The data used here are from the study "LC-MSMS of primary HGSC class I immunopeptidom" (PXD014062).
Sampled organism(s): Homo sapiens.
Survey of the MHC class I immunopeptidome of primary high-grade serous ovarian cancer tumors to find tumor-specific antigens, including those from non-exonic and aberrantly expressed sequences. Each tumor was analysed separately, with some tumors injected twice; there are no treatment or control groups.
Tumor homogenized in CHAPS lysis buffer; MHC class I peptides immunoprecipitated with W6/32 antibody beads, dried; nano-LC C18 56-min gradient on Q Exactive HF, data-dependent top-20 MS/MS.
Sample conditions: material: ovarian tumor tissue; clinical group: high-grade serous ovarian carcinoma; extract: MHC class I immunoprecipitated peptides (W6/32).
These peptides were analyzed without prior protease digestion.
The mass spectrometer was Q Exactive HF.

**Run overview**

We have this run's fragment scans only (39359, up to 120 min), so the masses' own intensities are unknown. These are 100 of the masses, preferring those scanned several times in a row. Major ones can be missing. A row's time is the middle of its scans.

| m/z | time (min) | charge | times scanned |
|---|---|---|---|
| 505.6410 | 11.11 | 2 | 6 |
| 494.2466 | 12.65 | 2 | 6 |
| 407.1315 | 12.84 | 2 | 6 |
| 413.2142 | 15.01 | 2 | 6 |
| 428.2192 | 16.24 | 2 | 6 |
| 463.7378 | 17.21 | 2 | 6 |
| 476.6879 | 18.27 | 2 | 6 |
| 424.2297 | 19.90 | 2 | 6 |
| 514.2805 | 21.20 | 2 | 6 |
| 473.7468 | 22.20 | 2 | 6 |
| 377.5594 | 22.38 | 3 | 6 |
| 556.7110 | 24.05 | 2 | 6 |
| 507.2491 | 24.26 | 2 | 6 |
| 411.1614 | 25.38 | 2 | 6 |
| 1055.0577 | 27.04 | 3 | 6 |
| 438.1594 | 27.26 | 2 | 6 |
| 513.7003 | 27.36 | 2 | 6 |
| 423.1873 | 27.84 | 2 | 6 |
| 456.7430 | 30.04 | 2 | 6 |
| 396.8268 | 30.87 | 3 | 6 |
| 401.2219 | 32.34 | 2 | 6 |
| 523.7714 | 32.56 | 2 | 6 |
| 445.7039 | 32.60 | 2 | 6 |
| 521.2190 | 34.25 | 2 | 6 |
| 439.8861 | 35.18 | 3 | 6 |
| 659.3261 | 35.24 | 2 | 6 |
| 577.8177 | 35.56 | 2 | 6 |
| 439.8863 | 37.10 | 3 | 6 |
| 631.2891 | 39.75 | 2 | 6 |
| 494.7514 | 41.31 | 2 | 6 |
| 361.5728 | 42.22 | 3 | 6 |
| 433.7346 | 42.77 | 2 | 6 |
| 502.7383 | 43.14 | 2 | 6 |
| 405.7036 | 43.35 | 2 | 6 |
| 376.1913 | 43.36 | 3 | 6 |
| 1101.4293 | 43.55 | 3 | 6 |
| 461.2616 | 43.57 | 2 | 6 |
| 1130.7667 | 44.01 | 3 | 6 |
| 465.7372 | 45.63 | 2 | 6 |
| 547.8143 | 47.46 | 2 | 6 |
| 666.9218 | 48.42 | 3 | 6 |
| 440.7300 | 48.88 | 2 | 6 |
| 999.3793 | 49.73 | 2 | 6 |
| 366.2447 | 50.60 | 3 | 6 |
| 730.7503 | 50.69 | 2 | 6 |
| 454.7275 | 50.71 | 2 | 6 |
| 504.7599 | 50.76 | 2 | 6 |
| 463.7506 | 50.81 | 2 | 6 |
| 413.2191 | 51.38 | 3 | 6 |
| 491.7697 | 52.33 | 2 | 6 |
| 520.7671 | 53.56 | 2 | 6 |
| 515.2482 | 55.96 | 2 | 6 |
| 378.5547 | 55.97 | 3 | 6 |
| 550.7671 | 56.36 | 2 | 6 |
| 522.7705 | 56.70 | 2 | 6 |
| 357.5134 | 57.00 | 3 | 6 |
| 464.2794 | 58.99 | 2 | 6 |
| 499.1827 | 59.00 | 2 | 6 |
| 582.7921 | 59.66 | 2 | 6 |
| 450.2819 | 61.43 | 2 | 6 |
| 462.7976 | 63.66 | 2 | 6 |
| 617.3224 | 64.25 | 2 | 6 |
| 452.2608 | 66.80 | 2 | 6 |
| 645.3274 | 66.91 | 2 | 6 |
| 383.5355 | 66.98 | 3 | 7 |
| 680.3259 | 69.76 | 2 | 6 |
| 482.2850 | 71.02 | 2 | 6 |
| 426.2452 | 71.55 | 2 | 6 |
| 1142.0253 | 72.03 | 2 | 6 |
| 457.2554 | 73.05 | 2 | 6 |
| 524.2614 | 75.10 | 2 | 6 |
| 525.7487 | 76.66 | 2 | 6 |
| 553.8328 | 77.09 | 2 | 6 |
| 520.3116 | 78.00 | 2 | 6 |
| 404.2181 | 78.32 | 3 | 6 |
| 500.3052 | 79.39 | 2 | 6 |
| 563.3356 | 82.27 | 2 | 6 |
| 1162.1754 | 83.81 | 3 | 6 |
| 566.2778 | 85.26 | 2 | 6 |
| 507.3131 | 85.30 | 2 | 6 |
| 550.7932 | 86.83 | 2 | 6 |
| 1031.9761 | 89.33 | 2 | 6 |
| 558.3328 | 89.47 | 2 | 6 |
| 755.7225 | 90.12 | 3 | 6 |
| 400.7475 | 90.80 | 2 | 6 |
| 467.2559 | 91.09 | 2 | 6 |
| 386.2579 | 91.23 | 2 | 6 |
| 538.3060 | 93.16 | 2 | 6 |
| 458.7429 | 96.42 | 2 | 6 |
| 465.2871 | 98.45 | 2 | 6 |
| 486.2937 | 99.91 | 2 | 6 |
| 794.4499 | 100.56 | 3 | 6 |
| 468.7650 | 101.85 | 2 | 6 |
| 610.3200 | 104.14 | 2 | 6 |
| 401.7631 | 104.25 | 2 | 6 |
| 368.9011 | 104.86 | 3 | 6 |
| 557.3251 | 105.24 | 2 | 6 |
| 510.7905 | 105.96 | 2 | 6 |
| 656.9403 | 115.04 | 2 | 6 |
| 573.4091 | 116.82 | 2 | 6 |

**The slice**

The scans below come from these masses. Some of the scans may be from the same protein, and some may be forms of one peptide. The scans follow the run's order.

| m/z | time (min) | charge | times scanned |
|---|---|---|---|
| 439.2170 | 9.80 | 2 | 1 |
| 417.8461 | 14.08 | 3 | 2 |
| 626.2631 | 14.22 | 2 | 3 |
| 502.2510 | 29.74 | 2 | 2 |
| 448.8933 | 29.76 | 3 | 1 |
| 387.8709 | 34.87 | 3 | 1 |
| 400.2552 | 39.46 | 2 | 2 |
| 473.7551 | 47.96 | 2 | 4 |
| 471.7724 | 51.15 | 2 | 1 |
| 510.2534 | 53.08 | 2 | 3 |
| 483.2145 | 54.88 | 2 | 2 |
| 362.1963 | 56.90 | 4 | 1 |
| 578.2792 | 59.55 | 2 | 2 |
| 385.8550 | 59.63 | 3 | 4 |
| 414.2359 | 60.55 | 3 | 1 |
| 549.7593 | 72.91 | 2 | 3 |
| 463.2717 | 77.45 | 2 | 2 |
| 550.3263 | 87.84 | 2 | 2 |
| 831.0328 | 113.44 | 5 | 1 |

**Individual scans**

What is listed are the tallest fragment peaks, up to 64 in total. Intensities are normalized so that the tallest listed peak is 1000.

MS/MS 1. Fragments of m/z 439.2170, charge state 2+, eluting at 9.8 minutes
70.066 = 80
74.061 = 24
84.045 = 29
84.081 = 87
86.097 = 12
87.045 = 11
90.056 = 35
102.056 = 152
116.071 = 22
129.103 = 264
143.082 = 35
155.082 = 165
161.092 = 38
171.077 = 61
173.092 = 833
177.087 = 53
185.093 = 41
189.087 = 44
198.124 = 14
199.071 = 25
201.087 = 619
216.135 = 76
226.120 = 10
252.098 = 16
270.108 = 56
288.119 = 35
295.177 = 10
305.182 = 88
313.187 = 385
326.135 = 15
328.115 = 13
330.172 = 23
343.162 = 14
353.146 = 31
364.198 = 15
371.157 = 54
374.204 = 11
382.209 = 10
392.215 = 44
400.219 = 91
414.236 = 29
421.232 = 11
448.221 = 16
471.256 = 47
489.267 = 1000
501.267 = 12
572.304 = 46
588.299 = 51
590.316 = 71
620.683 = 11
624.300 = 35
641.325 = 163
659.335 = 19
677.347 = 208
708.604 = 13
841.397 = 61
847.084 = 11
Leading candidate: AESTPSKSA
How sure: 99%
What each peak is:
m/z 90.056: y1
m/z 177.087: y2
m/z 305.182: y3
m/z 392.215: y4
m/z 489.267: y5
m/z 590.316: y6
m/z 677.347: y7
m/z 201.087: b2
m/z 288.119: b3
m/z 374.204: y4-H2O
m/z 471.256: y5-H2O
m/z 572.304: y6-H2O
m/z 659.335: y7-H2O
m/z 330.172: y7-H2O++
m/z 270.108: b3-H2O
m/z 371.157: b4-H2O
m/z 173.092: a2
m/z 161.092: ST-CO internal
m/z 171.077: ST-H2O internal
m/z 185.093: PS internal
m/z 189.087: ST internal
m/z 198.124: SK-H2O internal
m/z 216.135: SK internal
m/z 295.177: PSK-H2O internal
m/z 313.187: PSK internal
m/z 400.219: PSKS internal
m/z 414.236: TPSK internal
m/z 70.066: imm(P)
m/z 74.061: imm(T)
m/z 84.045: imm(E-H2O)
m/z 84.081: imm(K-NH3)
m/z 102.056: imm(E)

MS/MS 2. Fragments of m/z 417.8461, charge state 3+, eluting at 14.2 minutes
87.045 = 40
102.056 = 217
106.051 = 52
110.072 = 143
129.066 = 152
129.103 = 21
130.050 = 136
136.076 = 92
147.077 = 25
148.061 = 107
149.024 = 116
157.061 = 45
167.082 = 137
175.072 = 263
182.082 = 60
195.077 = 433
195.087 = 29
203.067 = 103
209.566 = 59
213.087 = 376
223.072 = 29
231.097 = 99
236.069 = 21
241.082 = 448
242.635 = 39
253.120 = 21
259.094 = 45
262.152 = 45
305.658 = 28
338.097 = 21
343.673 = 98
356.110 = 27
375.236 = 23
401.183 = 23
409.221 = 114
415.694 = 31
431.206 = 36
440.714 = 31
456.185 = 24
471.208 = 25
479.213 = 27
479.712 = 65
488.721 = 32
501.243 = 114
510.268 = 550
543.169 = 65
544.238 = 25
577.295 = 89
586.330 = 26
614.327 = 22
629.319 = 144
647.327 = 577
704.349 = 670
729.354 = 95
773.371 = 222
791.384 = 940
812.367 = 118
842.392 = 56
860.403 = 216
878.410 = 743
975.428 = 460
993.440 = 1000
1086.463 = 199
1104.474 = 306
Leading candidate: EEDSSGHTRAY
How sure: 99%
What each peak is:
m/z 182.082: y1
m/z 253.120: y2
m/z 409.221: y3
m/z 510.268: y4
m/z 647.327: y5
m/z 704.349: y6
m/z 791.384: y7
m/z 878.410: y8
m/z 993.440: y9
m/z 259.094: b2
m/z 629.319: y5-H2O
m/z 343.673: y6-H2O++
m/z 773.371: y7-H2O
m/z 860.403: y8-H2O
m/z 975.428: y9-H2O
m/z 1104.474: y10-H2O
m/z 241.082: b2-H2O
m/z 356.110: b3-H2O
m/z 102.056: a1
m/z 231.097: a2
m/z 147.077: SS-CO internal
m/z 157.061: SS-H2O internal
m/z 175.072: SS internal
m/z 195.087: GH internal
m/z 203.067: DS internal
m/z 110.072: imm(H)
m/z 136.076: imm(Y)

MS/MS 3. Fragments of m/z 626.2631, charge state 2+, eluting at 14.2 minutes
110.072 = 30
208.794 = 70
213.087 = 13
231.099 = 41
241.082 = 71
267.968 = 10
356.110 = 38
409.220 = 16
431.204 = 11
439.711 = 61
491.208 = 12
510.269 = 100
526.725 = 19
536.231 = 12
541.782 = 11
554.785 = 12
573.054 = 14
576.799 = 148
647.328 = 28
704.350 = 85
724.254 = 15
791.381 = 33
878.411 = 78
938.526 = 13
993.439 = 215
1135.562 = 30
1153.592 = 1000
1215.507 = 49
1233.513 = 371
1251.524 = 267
Same neutral mass as scan 2, at another charge and at about the same time. Shared peaks include scan 2's y3, y4, y5, y6, y7, y8 and y9.
Leading candidate: EEDSSGHTRAY
How sure: 99%
What each peak is:
m/z 409.220: y3
m/z 510.269: y4
m/z 647.328: y5
m/z 704.350: y6
m/z 791.381: y7
m/z 878.411: y8
m/z 439.711: y8++
m/z 993.439: y9
m/z 241.082: b2-H2O
m/z 356.110: b3-H2O
m/z 724.254: b7-H2O
m/z 491.208: b9-H2O++
m/z 526.725: b10-H2O++
m/z 231.099: a2
m/z 1251.524: parent
m/z 110.072: imm(H)

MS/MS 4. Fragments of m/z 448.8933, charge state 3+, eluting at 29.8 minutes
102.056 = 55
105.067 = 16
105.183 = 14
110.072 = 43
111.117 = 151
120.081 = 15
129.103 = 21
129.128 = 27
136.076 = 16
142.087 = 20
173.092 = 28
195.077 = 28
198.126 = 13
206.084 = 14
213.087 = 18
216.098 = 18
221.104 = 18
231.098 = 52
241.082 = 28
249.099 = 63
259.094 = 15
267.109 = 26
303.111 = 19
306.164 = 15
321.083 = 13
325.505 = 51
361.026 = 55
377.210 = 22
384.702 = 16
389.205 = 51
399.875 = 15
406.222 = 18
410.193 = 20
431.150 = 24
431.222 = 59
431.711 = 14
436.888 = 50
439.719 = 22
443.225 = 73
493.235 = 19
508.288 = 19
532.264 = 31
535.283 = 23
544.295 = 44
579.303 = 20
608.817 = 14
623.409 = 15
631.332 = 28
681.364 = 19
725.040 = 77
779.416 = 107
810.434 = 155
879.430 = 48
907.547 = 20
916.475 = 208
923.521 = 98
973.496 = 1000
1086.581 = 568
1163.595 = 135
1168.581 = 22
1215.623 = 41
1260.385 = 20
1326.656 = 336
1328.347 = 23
Leading candidate: EELGHRDVARY
How sure: 99%
What each peak is:
m/z 508.288: y4
m/z 779.416: y6
m/z 916.475: y7
m/z 973.496: y8
m/z 1086.581: y9
m/z 1215.623: y10
m/z 259.094: b2
m/z 1163.595: b10
m/z 535.283: y9-NH3++
m/z 241.082: b2-H2O
m/z 410.193: b7-H2O++
m/z 102.056: a1
m/z 231.098: a2
m/z 110.072: imm(H)
m/z 136.076: imm(Y)

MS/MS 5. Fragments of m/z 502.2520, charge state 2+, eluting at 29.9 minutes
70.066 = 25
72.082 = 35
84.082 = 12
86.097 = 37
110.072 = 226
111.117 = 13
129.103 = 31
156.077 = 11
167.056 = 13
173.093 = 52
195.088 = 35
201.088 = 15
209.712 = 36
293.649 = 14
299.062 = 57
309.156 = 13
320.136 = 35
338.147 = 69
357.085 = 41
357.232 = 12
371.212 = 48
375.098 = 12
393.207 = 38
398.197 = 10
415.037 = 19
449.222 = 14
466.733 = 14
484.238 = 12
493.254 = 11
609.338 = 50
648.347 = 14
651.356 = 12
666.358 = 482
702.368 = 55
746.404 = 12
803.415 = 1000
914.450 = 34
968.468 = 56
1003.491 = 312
Leading candidate: AEHGSFRVT
How sure: 99%
What each peak is:
m/z 609.338: y5
m/z 666.358: y6
m/z 803.415: y7
m/z 466.733: y8++
m/z 201.088: b2
m/z 338.147: b3
m/z 648.347: y6-H2O
m/z 393.207: y7-H2O++
m/z 914.450: y8-H2O
m/z 320.136: b3-H2O
m/z 173.093: a2
m/z 1003.491: parent
m/z 195.088: HG internal
m/z 72.082: imm(V)
m/z 110.072: imm(H)

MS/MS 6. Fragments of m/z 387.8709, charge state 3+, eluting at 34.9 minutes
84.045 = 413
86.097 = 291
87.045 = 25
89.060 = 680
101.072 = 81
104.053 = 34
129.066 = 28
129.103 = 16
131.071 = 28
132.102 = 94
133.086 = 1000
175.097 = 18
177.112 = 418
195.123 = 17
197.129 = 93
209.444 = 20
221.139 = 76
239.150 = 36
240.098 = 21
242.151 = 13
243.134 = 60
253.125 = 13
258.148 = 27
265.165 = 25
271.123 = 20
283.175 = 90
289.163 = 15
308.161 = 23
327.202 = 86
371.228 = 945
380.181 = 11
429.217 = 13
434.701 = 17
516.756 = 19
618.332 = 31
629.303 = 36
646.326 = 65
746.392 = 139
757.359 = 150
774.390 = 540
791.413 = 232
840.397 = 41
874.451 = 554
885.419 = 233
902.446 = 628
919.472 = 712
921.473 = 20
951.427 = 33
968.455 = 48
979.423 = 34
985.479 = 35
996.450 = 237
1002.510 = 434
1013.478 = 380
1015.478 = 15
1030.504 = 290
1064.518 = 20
Leading candidate: MRARMQQQL
How sure: 99%
What each peak is:
m/z 132.102: y1
m/z 874.451: y7
m/z 258.148: b4++
m/z 646.326: b5
m/z 774.390: b6
m/z 902.446: b7
m/z 1030.504: b8
m/z 242.151: y2-H2O
m/z 243.134: y2-NH3
m/z 429.217: y7-NH3++
m/z 271.123: b2-NH3
m/z 629.303: b5-NH3
m/z 757.359: b6-NH3
m/z 885.419: b7-NH3
m/z 1013.478: b8-NH3
m/z 618.332: a5
m/z 746.392: a6
m/z 1002.510: a8
m/z 84.045: imm(Q-NH3)
m/z 86.097: imm(L/I)
m/z 101.072: imm(Q)
m/z 104.053: imm(M)

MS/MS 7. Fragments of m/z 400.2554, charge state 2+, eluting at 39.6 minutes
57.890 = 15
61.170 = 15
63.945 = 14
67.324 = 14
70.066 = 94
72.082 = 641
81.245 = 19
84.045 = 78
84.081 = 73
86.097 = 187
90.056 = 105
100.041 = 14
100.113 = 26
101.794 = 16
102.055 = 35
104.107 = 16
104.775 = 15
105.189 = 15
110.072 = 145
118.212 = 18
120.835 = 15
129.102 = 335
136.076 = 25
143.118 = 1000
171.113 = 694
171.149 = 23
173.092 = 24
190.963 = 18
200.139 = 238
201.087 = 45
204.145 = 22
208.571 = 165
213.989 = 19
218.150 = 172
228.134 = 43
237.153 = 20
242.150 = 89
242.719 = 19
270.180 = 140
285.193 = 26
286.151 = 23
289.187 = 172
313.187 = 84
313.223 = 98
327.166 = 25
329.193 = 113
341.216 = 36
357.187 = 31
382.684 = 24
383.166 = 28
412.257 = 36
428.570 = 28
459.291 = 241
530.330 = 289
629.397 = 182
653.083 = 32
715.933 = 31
Leading candidate: AVVAGIAKA
How sure: 95%
What each peak is:
m/z 90.056: y1
m/z 218.150: y2
m/z 289.187: y3
m/z 459.291: y5
m/z 530.330: y6
m/z 629.397: y7
m/z 171.113: b2
m/z 270.180: b3
m/z 341.216: b4
m/z 200.139: y2-H2O
m/z 143.118: a2
m/z 313.223: a4
m/z 228.134: VAG internal
m/z 242.150: AGI internal
m/z 313.187: AGIA internal
m/z 72.082: imm(V)
m/z 84.081: imm(K-NH3)
m/z 86.097: imm(L/I)

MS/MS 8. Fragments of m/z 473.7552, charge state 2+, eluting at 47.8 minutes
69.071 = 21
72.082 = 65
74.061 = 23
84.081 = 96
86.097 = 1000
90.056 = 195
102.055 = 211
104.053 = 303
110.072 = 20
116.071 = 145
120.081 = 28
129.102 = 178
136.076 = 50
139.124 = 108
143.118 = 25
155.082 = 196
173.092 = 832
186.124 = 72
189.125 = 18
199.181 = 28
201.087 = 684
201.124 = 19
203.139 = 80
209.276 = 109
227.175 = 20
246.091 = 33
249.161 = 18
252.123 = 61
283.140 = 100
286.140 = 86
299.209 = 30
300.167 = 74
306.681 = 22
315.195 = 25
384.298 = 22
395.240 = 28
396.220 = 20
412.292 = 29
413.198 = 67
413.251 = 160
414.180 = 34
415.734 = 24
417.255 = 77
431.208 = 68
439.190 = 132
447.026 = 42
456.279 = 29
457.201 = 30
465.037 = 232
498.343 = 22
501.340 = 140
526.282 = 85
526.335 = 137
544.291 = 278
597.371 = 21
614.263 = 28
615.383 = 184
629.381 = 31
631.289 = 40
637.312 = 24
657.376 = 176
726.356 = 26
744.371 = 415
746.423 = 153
Leading candidate: AEMNGKLIA
How sure: 99%
What each peak is:
m/z 90.056: y1
m/z 203.139: y2
m/z 501.340: y5
m/z 615.383: y6
m/z 746.423: y7
m/z 201.087: b2
m/z 631.289: b6
m/z 744.371: b7
m/z 614.263: b6-NH3
m/z 726.356: b7-H2O
m/z 173.092: a2
m/z 186.124: GK internal
m/z 199.181: LI-CO internal
m/z 227.175: LI internal
m/z 246.091: MN internal
m/z 299.209: GKL internal
m/z 300.167: NGK internal
m/z 412.292: GKLI internal
m/z 413.251: NGKL internal
m/z 431.208: MNGK internal
m/z 84.081: imm(K-NH3)
m/z 86.097: imm(L/I)
m/z 102.055: imm(E)
m/z 104.053: imm(M)

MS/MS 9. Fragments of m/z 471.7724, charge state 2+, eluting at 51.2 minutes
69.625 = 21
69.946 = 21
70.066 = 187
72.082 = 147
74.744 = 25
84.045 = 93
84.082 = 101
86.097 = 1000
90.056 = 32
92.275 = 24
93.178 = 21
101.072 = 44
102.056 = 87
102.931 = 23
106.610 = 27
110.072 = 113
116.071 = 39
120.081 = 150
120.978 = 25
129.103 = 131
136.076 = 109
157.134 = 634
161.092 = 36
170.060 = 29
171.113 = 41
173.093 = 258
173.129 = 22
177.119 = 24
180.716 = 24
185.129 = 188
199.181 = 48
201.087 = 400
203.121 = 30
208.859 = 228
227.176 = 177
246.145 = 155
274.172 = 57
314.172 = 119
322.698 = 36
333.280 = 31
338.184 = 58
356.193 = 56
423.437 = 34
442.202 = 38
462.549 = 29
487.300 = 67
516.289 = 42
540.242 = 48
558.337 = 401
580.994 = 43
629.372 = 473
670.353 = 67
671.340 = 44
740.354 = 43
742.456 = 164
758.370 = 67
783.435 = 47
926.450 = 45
Leading candidate: AELAAAQRL
How sure: 45%
Competing matches: AELAQRIAA (prob. 40%)
What each peak is for the leading candidate:
m/z 487.300: y4
m/z 558.337: y5
m/z 629.372: y6
m/z 742.456: y7
m/z 201.087: b2
m/z 314.172: b3
m/z 173.093: a2
m/z 157.134: LA-CO internal
m/z 185.129: LA internal
m/z 84.045: imm(E-H2O)
m/z 86.097: imm(L/I)
m/z 101.072: imm(Q)
m/z 102.056: imm(E)

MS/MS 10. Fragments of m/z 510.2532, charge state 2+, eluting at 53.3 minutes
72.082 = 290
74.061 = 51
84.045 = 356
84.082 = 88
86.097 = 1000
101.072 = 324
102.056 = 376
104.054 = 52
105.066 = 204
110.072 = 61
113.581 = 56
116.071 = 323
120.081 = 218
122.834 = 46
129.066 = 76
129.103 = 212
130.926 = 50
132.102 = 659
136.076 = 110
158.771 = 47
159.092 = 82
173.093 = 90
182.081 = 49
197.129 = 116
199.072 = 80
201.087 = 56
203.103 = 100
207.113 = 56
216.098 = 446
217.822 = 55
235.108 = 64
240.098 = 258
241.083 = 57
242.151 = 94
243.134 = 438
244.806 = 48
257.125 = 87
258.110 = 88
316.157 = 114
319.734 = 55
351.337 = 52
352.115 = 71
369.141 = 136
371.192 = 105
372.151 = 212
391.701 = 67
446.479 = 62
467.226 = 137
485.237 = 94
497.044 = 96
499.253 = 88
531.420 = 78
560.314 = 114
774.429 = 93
Leading candidate: none found

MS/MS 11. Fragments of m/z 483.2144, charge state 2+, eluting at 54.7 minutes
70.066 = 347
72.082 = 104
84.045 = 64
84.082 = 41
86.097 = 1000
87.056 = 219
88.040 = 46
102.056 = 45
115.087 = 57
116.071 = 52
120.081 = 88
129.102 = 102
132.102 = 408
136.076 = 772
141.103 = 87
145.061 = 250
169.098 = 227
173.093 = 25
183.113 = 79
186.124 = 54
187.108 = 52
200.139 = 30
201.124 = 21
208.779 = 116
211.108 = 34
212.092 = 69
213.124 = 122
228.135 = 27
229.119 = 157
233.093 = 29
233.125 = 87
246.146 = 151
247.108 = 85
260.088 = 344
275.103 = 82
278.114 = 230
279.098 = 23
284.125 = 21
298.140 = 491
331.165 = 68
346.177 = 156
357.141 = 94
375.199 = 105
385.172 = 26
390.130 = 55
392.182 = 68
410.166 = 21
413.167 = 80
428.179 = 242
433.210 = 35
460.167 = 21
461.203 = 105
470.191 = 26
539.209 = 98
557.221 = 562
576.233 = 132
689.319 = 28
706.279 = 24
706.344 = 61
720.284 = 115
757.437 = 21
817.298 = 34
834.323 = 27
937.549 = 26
Leading candidate: SGDPAEYNL
How sure: 99%
What each peak is:
m/z 132.102: y1
m/z 246.146: y2
m/z 706.344: y6
m/z 145.061: b2
m/z 260.088: b3
m/z 357.141: b4
m/z 428.179: b5
m/z 557.221: b6
m/z 720.284: b7
m/z 834.323: b8
m/z 228.135: y2-H2O
m/z 229.119: y2-NH3
m/z 392.182: y3-NH3
m/z 689.319: y6-NH3
m/z 410.166: b5-H2O
m/z 539.209: b6-H2O
m/z 817.298: b8-NH3
m/z 141.103: PA-CO internal
m/z 169.098: PA internal
m/z 278.114: YN internal
m/z 284.125: DPA internal
m/z 298.140: PAE internal
m/z 413.167: DPAE internal
m/z 461.203: PAEY internal
m/z 70.066: imm(P)
m/z 84.045: imm(E-H2O)
m/z 86.097: imm(L/I)
m/z 87.056: imm(N)
m/z 88.040: imm(D)
m/z 102.056: imm(E)
m/z 136.076: imm(Y)

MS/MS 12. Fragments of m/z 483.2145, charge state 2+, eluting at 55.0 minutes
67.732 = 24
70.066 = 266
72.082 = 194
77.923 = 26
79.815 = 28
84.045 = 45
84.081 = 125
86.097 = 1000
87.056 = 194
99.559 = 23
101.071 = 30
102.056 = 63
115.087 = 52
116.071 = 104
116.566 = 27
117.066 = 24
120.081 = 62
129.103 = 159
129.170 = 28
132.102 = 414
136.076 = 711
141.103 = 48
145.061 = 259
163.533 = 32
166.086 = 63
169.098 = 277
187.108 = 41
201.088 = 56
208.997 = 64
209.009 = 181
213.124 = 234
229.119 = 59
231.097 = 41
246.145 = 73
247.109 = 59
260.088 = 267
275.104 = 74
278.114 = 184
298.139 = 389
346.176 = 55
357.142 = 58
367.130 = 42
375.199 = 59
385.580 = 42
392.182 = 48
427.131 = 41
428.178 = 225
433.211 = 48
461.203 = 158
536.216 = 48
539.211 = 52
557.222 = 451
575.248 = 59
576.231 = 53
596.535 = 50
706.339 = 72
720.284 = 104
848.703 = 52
Same precursor as scan 11 and at about the same time. The peaks in common include that scan's b3, b4, b5, b6, b7, y1, y2 and y6.
Leading candidate: SGDPAEYNL
How sure: 99%
What each peak is:
m/z 132.102: y1
m/z 246.145: y2
m/z 706.339: y6
m/z 145.061: b2
m/z 260.088: b3
m/z 357.142: b4
m/z 428.178: b5
m/z 557.222: b6
m/z 720.284: b7
m/z 229.119: y2-NH3
m/z 392.182: y3-NH3
m/z 539.211: b6-H2O
m/z 117.066: a2
m/z 141.103: PA-CO internal
m/z 169.098: PA internal
m/z 201.088: AE internal
m/z 278.114: YN internal
m/z 298.139: PAE internal
m/z 461.203: PAEY internal
m/z 575.248: PAEYN internal
m/z 70.066: imm(P)
m/z 84.045: imm(E-H2O)
m/z 86.097: imm(L/I)
m/z 87.056: imm(N)
m/z 102.056: imm(E)
m/z 136.076: imm(Y)

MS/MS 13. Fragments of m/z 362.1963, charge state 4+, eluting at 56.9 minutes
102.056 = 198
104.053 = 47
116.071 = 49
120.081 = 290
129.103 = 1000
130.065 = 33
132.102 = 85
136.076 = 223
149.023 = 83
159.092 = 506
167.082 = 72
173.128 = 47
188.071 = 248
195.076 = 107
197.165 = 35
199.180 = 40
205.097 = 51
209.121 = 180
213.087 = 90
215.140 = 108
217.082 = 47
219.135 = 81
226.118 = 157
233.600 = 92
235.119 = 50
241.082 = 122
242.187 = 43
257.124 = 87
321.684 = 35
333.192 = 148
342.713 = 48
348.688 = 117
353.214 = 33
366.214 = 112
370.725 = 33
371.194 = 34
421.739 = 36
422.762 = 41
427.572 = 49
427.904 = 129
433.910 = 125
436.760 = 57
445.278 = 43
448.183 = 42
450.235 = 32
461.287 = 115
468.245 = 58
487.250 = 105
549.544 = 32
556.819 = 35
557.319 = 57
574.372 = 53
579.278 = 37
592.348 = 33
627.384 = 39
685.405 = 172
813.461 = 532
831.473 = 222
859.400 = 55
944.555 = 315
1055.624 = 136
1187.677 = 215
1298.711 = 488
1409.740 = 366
Leading candidate: EEDKLEQIKKW
How sure: 99%
What each peak is:
m/z 205.097: y1
m/z 333.192: y2
m/z 461.287: y3
m/z 574.372: y4
m/z 831.473: y6
m/z 944.555: y7
m/z 1187.677: y9
m/z 685.405: y5-NH3
m/z 813.461: y6-H2O
m/z 1055.624: y8-NH3
m/z 1298.711: y10-H2O
m/z 241.082: b2-H2O
m/z 102.056: a1
m/z 371.194: LEQ internal
m/z 159.092: imm(W)

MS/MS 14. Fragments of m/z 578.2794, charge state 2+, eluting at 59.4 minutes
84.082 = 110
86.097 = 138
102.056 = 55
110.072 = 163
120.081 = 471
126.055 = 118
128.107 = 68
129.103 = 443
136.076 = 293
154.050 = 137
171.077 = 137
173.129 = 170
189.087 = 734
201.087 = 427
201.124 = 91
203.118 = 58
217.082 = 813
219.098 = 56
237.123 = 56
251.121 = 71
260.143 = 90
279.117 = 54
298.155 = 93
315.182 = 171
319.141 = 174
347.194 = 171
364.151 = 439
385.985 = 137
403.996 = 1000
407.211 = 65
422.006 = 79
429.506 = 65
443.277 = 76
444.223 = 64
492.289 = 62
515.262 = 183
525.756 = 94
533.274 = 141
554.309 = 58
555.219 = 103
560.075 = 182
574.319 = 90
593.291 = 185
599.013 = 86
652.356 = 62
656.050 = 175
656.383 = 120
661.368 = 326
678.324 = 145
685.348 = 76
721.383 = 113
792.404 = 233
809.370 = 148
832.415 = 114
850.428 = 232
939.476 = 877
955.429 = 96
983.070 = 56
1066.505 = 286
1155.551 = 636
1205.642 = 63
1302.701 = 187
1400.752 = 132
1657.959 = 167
Leading candidate: SEFMKWKEA
How sure: 99%
What each peak is:
m/z 219.098: y2
m/z 347.194: y3
m/z 533.274: y4
m/z 661.368: y5
m/z 792.404: y6
m/z 939.476: y7
m/z 217.082: b2
m/z 364.151: b3
m/z 809.370: b6
m/z 1066.505: b8
m/z 201.087: y2-H2O
m/z 515.262: y4-H2O
m/z 525.756: y8-H2O++
m/z 189.087: a2
m/z 1155.551: parent
m/z 251.121: FM-CO internal
m/z 260.143: MK internal
m/z 279.117: FM internal
m/z 315.182: KW internal
m/z 407.211: FMK internal
m/z 443.277: KWK internal
m/z 444.223: WKE internal
m/z 574.319: MKWK internal
m/z 593.291: FMKW internal
m/z 84.082: imm(K-NH3)
m/z 102.056: imm(E)
m/z 120.081: imm(F)

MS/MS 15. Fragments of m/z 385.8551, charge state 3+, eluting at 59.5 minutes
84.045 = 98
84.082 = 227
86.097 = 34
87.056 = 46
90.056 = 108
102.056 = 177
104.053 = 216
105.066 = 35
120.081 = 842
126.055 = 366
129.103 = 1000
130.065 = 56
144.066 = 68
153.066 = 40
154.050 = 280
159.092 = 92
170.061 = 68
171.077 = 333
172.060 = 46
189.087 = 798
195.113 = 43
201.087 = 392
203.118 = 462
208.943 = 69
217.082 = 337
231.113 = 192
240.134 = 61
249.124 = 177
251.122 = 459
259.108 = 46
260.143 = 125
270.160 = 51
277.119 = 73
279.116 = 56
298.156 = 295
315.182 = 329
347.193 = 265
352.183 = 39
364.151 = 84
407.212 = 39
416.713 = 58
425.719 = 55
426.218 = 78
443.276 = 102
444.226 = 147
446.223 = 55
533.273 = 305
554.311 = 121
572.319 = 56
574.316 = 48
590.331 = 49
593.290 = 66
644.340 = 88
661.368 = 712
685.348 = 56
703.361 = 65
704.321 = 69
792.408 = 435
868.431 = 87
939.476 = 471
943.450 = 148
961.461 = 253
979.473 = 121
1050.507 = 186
The same neutral mass as scan 14, at another charge and at about the same time. The peaks in common include that scan's b2, b3, y3, y4, y5, y6 and y7.
Leading candidate: SEFMKWKEA
How sure: 99%
What each peak is:
m/z 90.056: y1
m/z 347.193: y3
m/z 533.273: y4
m/z 661.368: y5
m/z 792.408: y6
m/z 939.476: y7
m/z 217.082: b2
m/z 364.151: b3
m/z 201.087: y2-H2O
m/z 644.340: y5-NH3
m/z 1050.507: y8-H2O
m/z 189.087: a2
m/z 249.124: EF-CO internal
m/z 251.122: FM-CO internal
m/z 259.108: EF-H2O internal
m/z 260.143: MK internal
m/z 277.119: EF internal
m/z 279.116: FM internal
m/z 315.182: KW internal
m/z 407.212: FMK internal
m/z 426.218: WKE-H2O internal
m/z 443.276: KWK internal
m/z 444.226: WKE internal
m/z 446.223: MKW internal
m/z 572.319: KWKE internal
m/z 574.316: MKWK internal
m/z 593.290: FMKW internal
m/z 84.045: imm(E-H2O)
m/z 84.082: imm(K-NH3)
m/z 102.056: imm(E)
m/z 104.053: imm(M)
m/z 120.081: imm(F)
m/z 159.092: imm(W)

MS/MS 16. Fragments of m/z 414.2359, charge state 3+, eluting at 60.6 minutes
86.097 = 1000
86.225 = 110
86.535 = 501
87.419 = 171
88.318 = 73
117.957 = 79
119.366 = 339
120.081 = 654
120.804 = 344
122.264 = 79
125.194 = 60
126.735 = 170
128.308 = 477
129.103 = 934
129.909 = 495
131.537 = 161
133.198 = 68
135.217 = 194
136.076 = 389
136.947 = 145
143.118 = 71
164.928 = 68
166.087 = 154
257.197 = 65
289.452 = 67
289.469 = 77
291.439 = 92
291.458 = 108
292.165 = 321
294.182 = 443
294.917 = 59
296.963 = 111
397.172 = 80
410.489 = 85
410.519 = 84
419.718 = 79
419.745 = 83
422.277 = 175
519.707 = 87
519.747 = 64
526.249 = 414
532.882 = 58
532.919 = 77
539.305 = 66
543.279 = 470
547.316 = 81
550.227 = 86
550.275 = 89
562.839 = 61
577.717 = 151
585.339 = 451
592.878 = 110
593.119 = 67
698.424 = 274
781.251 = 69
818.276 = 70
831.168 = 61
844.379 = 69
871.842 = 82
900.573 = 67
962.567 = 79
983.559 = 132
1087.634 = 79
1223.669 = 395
Leading candidate: KEGLDIYKKF
How sure: 99%
What each peak is:
m/z 166.087: y1
m/z 294.182: y2
m/z 422.277: y3
m/z 585.339: y4
m/z 698.424: y5
m/z 983.559: y8
m/z 543.279: b5
m/z 526.249: b5-NH3
m/z 86.097: imm(L/I)
m/z 120.081: imm(F)
m/z 136.076: imm(Y)

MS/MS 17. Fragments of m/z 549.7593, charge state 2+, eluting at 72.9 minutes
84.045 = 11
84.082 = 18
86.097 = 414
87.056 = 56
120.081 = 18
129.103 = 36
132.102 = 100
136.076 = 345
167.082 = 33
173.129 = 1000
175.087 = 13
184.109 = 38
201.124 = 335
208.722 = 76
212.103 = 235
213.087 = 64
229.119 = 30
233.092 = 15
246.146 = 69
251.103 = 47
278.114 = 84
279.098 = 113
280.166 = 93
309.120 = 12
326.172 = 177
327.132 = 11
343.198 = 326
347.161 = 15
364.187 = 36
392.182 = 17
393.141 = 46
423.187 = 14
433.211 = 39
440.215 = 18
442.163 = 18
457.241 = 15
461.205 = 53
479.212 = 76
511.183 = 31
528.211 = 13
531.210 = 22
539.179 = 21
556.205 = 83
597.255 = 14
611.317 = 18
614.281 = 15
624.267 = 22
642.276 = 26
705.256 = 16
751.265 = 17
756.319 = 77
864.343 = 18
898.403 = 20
Leading candidate: SLYDYNPNL
How sure: 99%
What each peak is:
m/z 132.102: y1
m/z 246.146: y2
m/z 343.198: y3
m/z 457.241: y4
m/z 898.403: y7
m/z 201.124: b2
m/z 364.187: b3
m/z 479.212: b4
m/z 642.276: b5
m/z 756.319: b6
m/z 229.119: y2-NH3
m/z 326.172: y3-NH3
m/z 440.215: y4-NH3
m/z 461.205: b4-H2O
m/z 624.267: b5-H2O
m/z 173.129: a2
m/z 614.281: a5
m/z 184.109: NP-CO internal
m/z 212.103: NP internal
m/z 251.103: YD-CO internal
m/z 278.114: YN internal
m/z 279.098: YD internal
m/z 392.182: LYD internal
m/z 393.141: DYN internal
m/z 442.163: YDY internal
m/z 556.205: YDYN internal
m/z 86.097: imm(L/I)
m/z 87.056: imm(N)
m/z 136.076: imm(Y)

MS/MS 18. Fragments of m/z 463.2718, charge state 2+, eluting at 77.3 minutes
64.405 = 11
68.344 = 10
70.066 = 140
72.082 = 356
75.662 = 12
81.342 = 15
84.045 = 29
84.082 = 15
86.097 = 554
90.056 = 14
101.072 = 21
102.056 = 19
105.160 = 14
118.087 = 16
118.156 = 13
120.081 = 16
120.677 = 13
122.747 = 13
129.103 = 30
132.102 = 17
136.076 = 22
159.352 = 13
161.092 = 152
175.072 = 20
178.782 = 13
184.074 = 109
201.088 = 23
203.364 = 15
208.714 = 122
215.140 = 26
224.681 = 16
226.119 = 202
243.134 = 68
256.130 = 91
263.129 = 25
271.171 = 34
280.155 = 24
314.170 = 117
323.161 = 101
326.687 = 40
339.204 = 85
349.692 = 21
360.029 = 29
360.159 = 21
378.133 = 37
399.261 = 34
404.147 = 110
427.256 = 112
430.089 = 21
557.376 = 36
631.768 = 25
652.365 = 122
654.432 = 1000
Leading candidate: LEALPQIAA
How sure: 99%
What each peak is:
m/z 90.056: y1
m/z 161.092: y2
m/z 243.134: b2
m/z 314.170: b3
m/z 427.256: b4
m/z 652.365: b6
m/z 215.140: a2
m/z 399.261: a4
m/z 339.204: LPQ internal
m/z 70.066: imm(P)
m/z 84.045: imm(E-H2O)
m/z 86.097: imm(L/I)
m/z 101.072: imm(Q)
m/z 102.056: imm(E)

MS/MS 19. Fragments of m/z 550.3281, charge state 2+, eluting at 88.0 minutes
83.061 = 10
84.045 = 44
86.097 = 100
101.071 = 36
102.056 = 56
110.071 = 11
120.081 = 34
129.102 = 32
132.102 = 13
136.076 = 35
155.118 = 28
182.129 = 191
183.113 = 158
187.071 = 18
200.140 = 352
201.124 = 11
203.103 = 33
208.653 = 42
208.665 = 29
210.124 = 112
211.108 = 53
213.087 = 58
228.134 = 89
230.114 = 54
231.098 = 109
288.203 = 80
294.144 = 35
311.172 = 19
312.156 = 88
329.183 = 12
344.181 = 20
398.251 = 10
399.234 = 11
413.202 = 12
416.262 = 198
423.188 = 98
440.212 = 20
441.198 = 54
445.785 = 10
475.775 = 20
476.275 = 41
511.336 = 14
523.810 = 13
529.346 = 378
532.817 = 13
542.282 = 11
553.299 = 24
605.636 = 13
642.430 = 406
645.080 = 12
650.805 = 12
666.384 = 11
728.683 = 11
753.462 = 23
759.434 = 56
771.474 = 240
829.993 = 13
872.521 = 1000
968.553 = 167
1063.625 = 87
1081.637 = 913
Leading candidate: QVTELLQRL
How sure: 99%
What each peak is:
m/z 132.102: y1
m/z 288.203: y2
m/z 416.262: y3
m/z 529.346: y4
m/z 642.430: y5
m/z 771.474: y6
m/z 872.521: y7
m/z 228.134: b2
m/z 329.183: b3
m/z 968.553: b8
m/z 398.251: y3-H2O
m/z 399.234: y3-NH3
m/z 511.336: y4-H2O
m/z 753.462: y6-H2O
m/z 210.124: b2-H2O
m/z 211.108: b2-NH3
m/z 311.172: b3-H2O
m/z 312.156: b3-NH3
m/z 440.212: b4-H2O
m/z 441.198: b4-NH3
m/z 553.299: b5-H2O
m/z 666.384: b6-H2O
m/z 475.775: b8-H2O++
m/z 101.071: a1
m/z 200.140: a2
m/z 183.113: VT-H2O internal
m/z 201.124: VT internal
m/z 203.103: TE-CO internal
m/z 213.087: TE-H2O internal
m/z 231.098: TE internal
m/z 344.181: TEL internal
m/z 84.045: imm(E-H2O)
m/z 86.097: imm(L/I)
m/z 102.056: imm(E)

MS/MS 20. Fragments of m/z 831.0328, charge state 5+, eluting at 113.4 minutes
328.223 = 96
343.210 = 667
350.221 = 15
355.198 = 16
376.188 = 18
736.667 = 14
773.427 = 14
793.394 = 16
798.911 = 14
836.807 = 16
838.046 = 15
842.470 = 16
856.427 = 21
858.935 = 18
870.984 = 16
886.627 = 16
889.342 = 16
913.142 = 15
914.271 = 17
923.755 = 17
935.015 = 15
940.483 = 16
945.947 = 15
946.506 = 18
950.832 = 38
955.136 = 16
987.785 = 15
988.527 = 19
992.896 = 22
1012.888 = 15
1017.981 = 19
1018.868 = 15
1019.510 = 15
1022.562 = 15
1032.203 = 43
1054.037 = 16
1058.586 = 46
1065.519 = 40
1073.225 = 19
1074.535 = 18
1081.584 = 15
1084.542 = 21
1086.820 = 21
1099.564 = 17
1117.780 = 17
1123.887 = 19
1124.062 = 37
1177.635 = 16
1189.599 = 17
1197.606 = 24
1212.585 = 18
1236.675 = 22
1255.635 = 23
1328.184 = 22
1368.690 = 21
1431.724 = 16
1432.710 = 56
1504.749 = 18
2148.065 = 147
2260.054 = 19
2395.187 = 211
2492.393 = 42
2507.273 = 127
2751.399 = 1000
Leading candidate: unidentified

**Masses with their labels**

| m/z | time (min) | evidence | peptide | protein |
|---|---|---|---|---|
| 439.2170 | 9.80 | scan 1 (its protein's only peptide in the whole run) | AESTPSKSA | PLEKHG1 (rests on one peptide) |
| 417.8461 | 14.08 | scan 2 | EEDSSGHTRAY | MSH6 |
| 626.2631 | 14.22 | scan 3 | EEDSSGHTRAY | MSH6 |
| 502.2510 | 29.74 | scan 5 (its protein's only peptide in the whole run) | AEHGSFRVT | RUBCN (rests on one peptide) |
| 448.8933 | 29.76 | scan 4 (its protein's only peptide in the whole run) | EELGHRDVARY | CDKN2A (rests on one peptide) |
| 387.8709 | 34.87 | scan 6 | MRARMQQQL | LMNA |
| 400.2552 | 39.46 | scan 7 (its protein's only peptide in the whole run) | AVVAGIAKA | GART (rests on one peptide) |
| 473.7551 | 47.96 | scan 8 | AEMNGKLIA | IVNS1ABP |
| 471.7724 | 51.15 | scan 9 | AELAAAQRL (only a guess) | - |
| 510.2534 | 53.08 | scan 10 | unknown | - |
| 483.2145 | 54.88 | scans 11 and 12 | SGDPAEYNL | LMNA |
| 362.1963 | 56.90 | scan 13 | EEDKLEQIKKW | P4HA1 |
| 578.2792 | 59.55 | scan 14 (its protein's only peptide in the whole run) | SEFMKWKEA | RTF1 (rests on one peptide) |
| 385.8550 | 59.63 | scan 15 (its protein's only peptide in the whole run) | SEFMKWKEA | RTF1 (rests on one peptide) |
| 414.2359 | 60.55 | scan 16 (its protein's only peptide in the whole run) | KEGLDIYKKF | PICALM (rests on one peptide) |
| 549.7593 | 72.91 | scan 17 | SLYDYNPNL | EIF3CL (or a close relative) |
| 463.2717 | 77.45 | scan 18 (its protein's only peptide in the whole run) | LEALPQIAA | FLOT2 (rests on one peptide) |
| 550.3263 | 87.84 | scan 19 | QVTELLQRL | STAT2 |
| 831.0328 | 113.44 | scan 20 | unknown | - |

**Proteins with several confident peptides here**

- Scans 6, 11 and 12: 2 peptides of Prelamin-A/C (LMNA, P02545). These scans cover residues 348-356 and 573-581 of its 664 residues.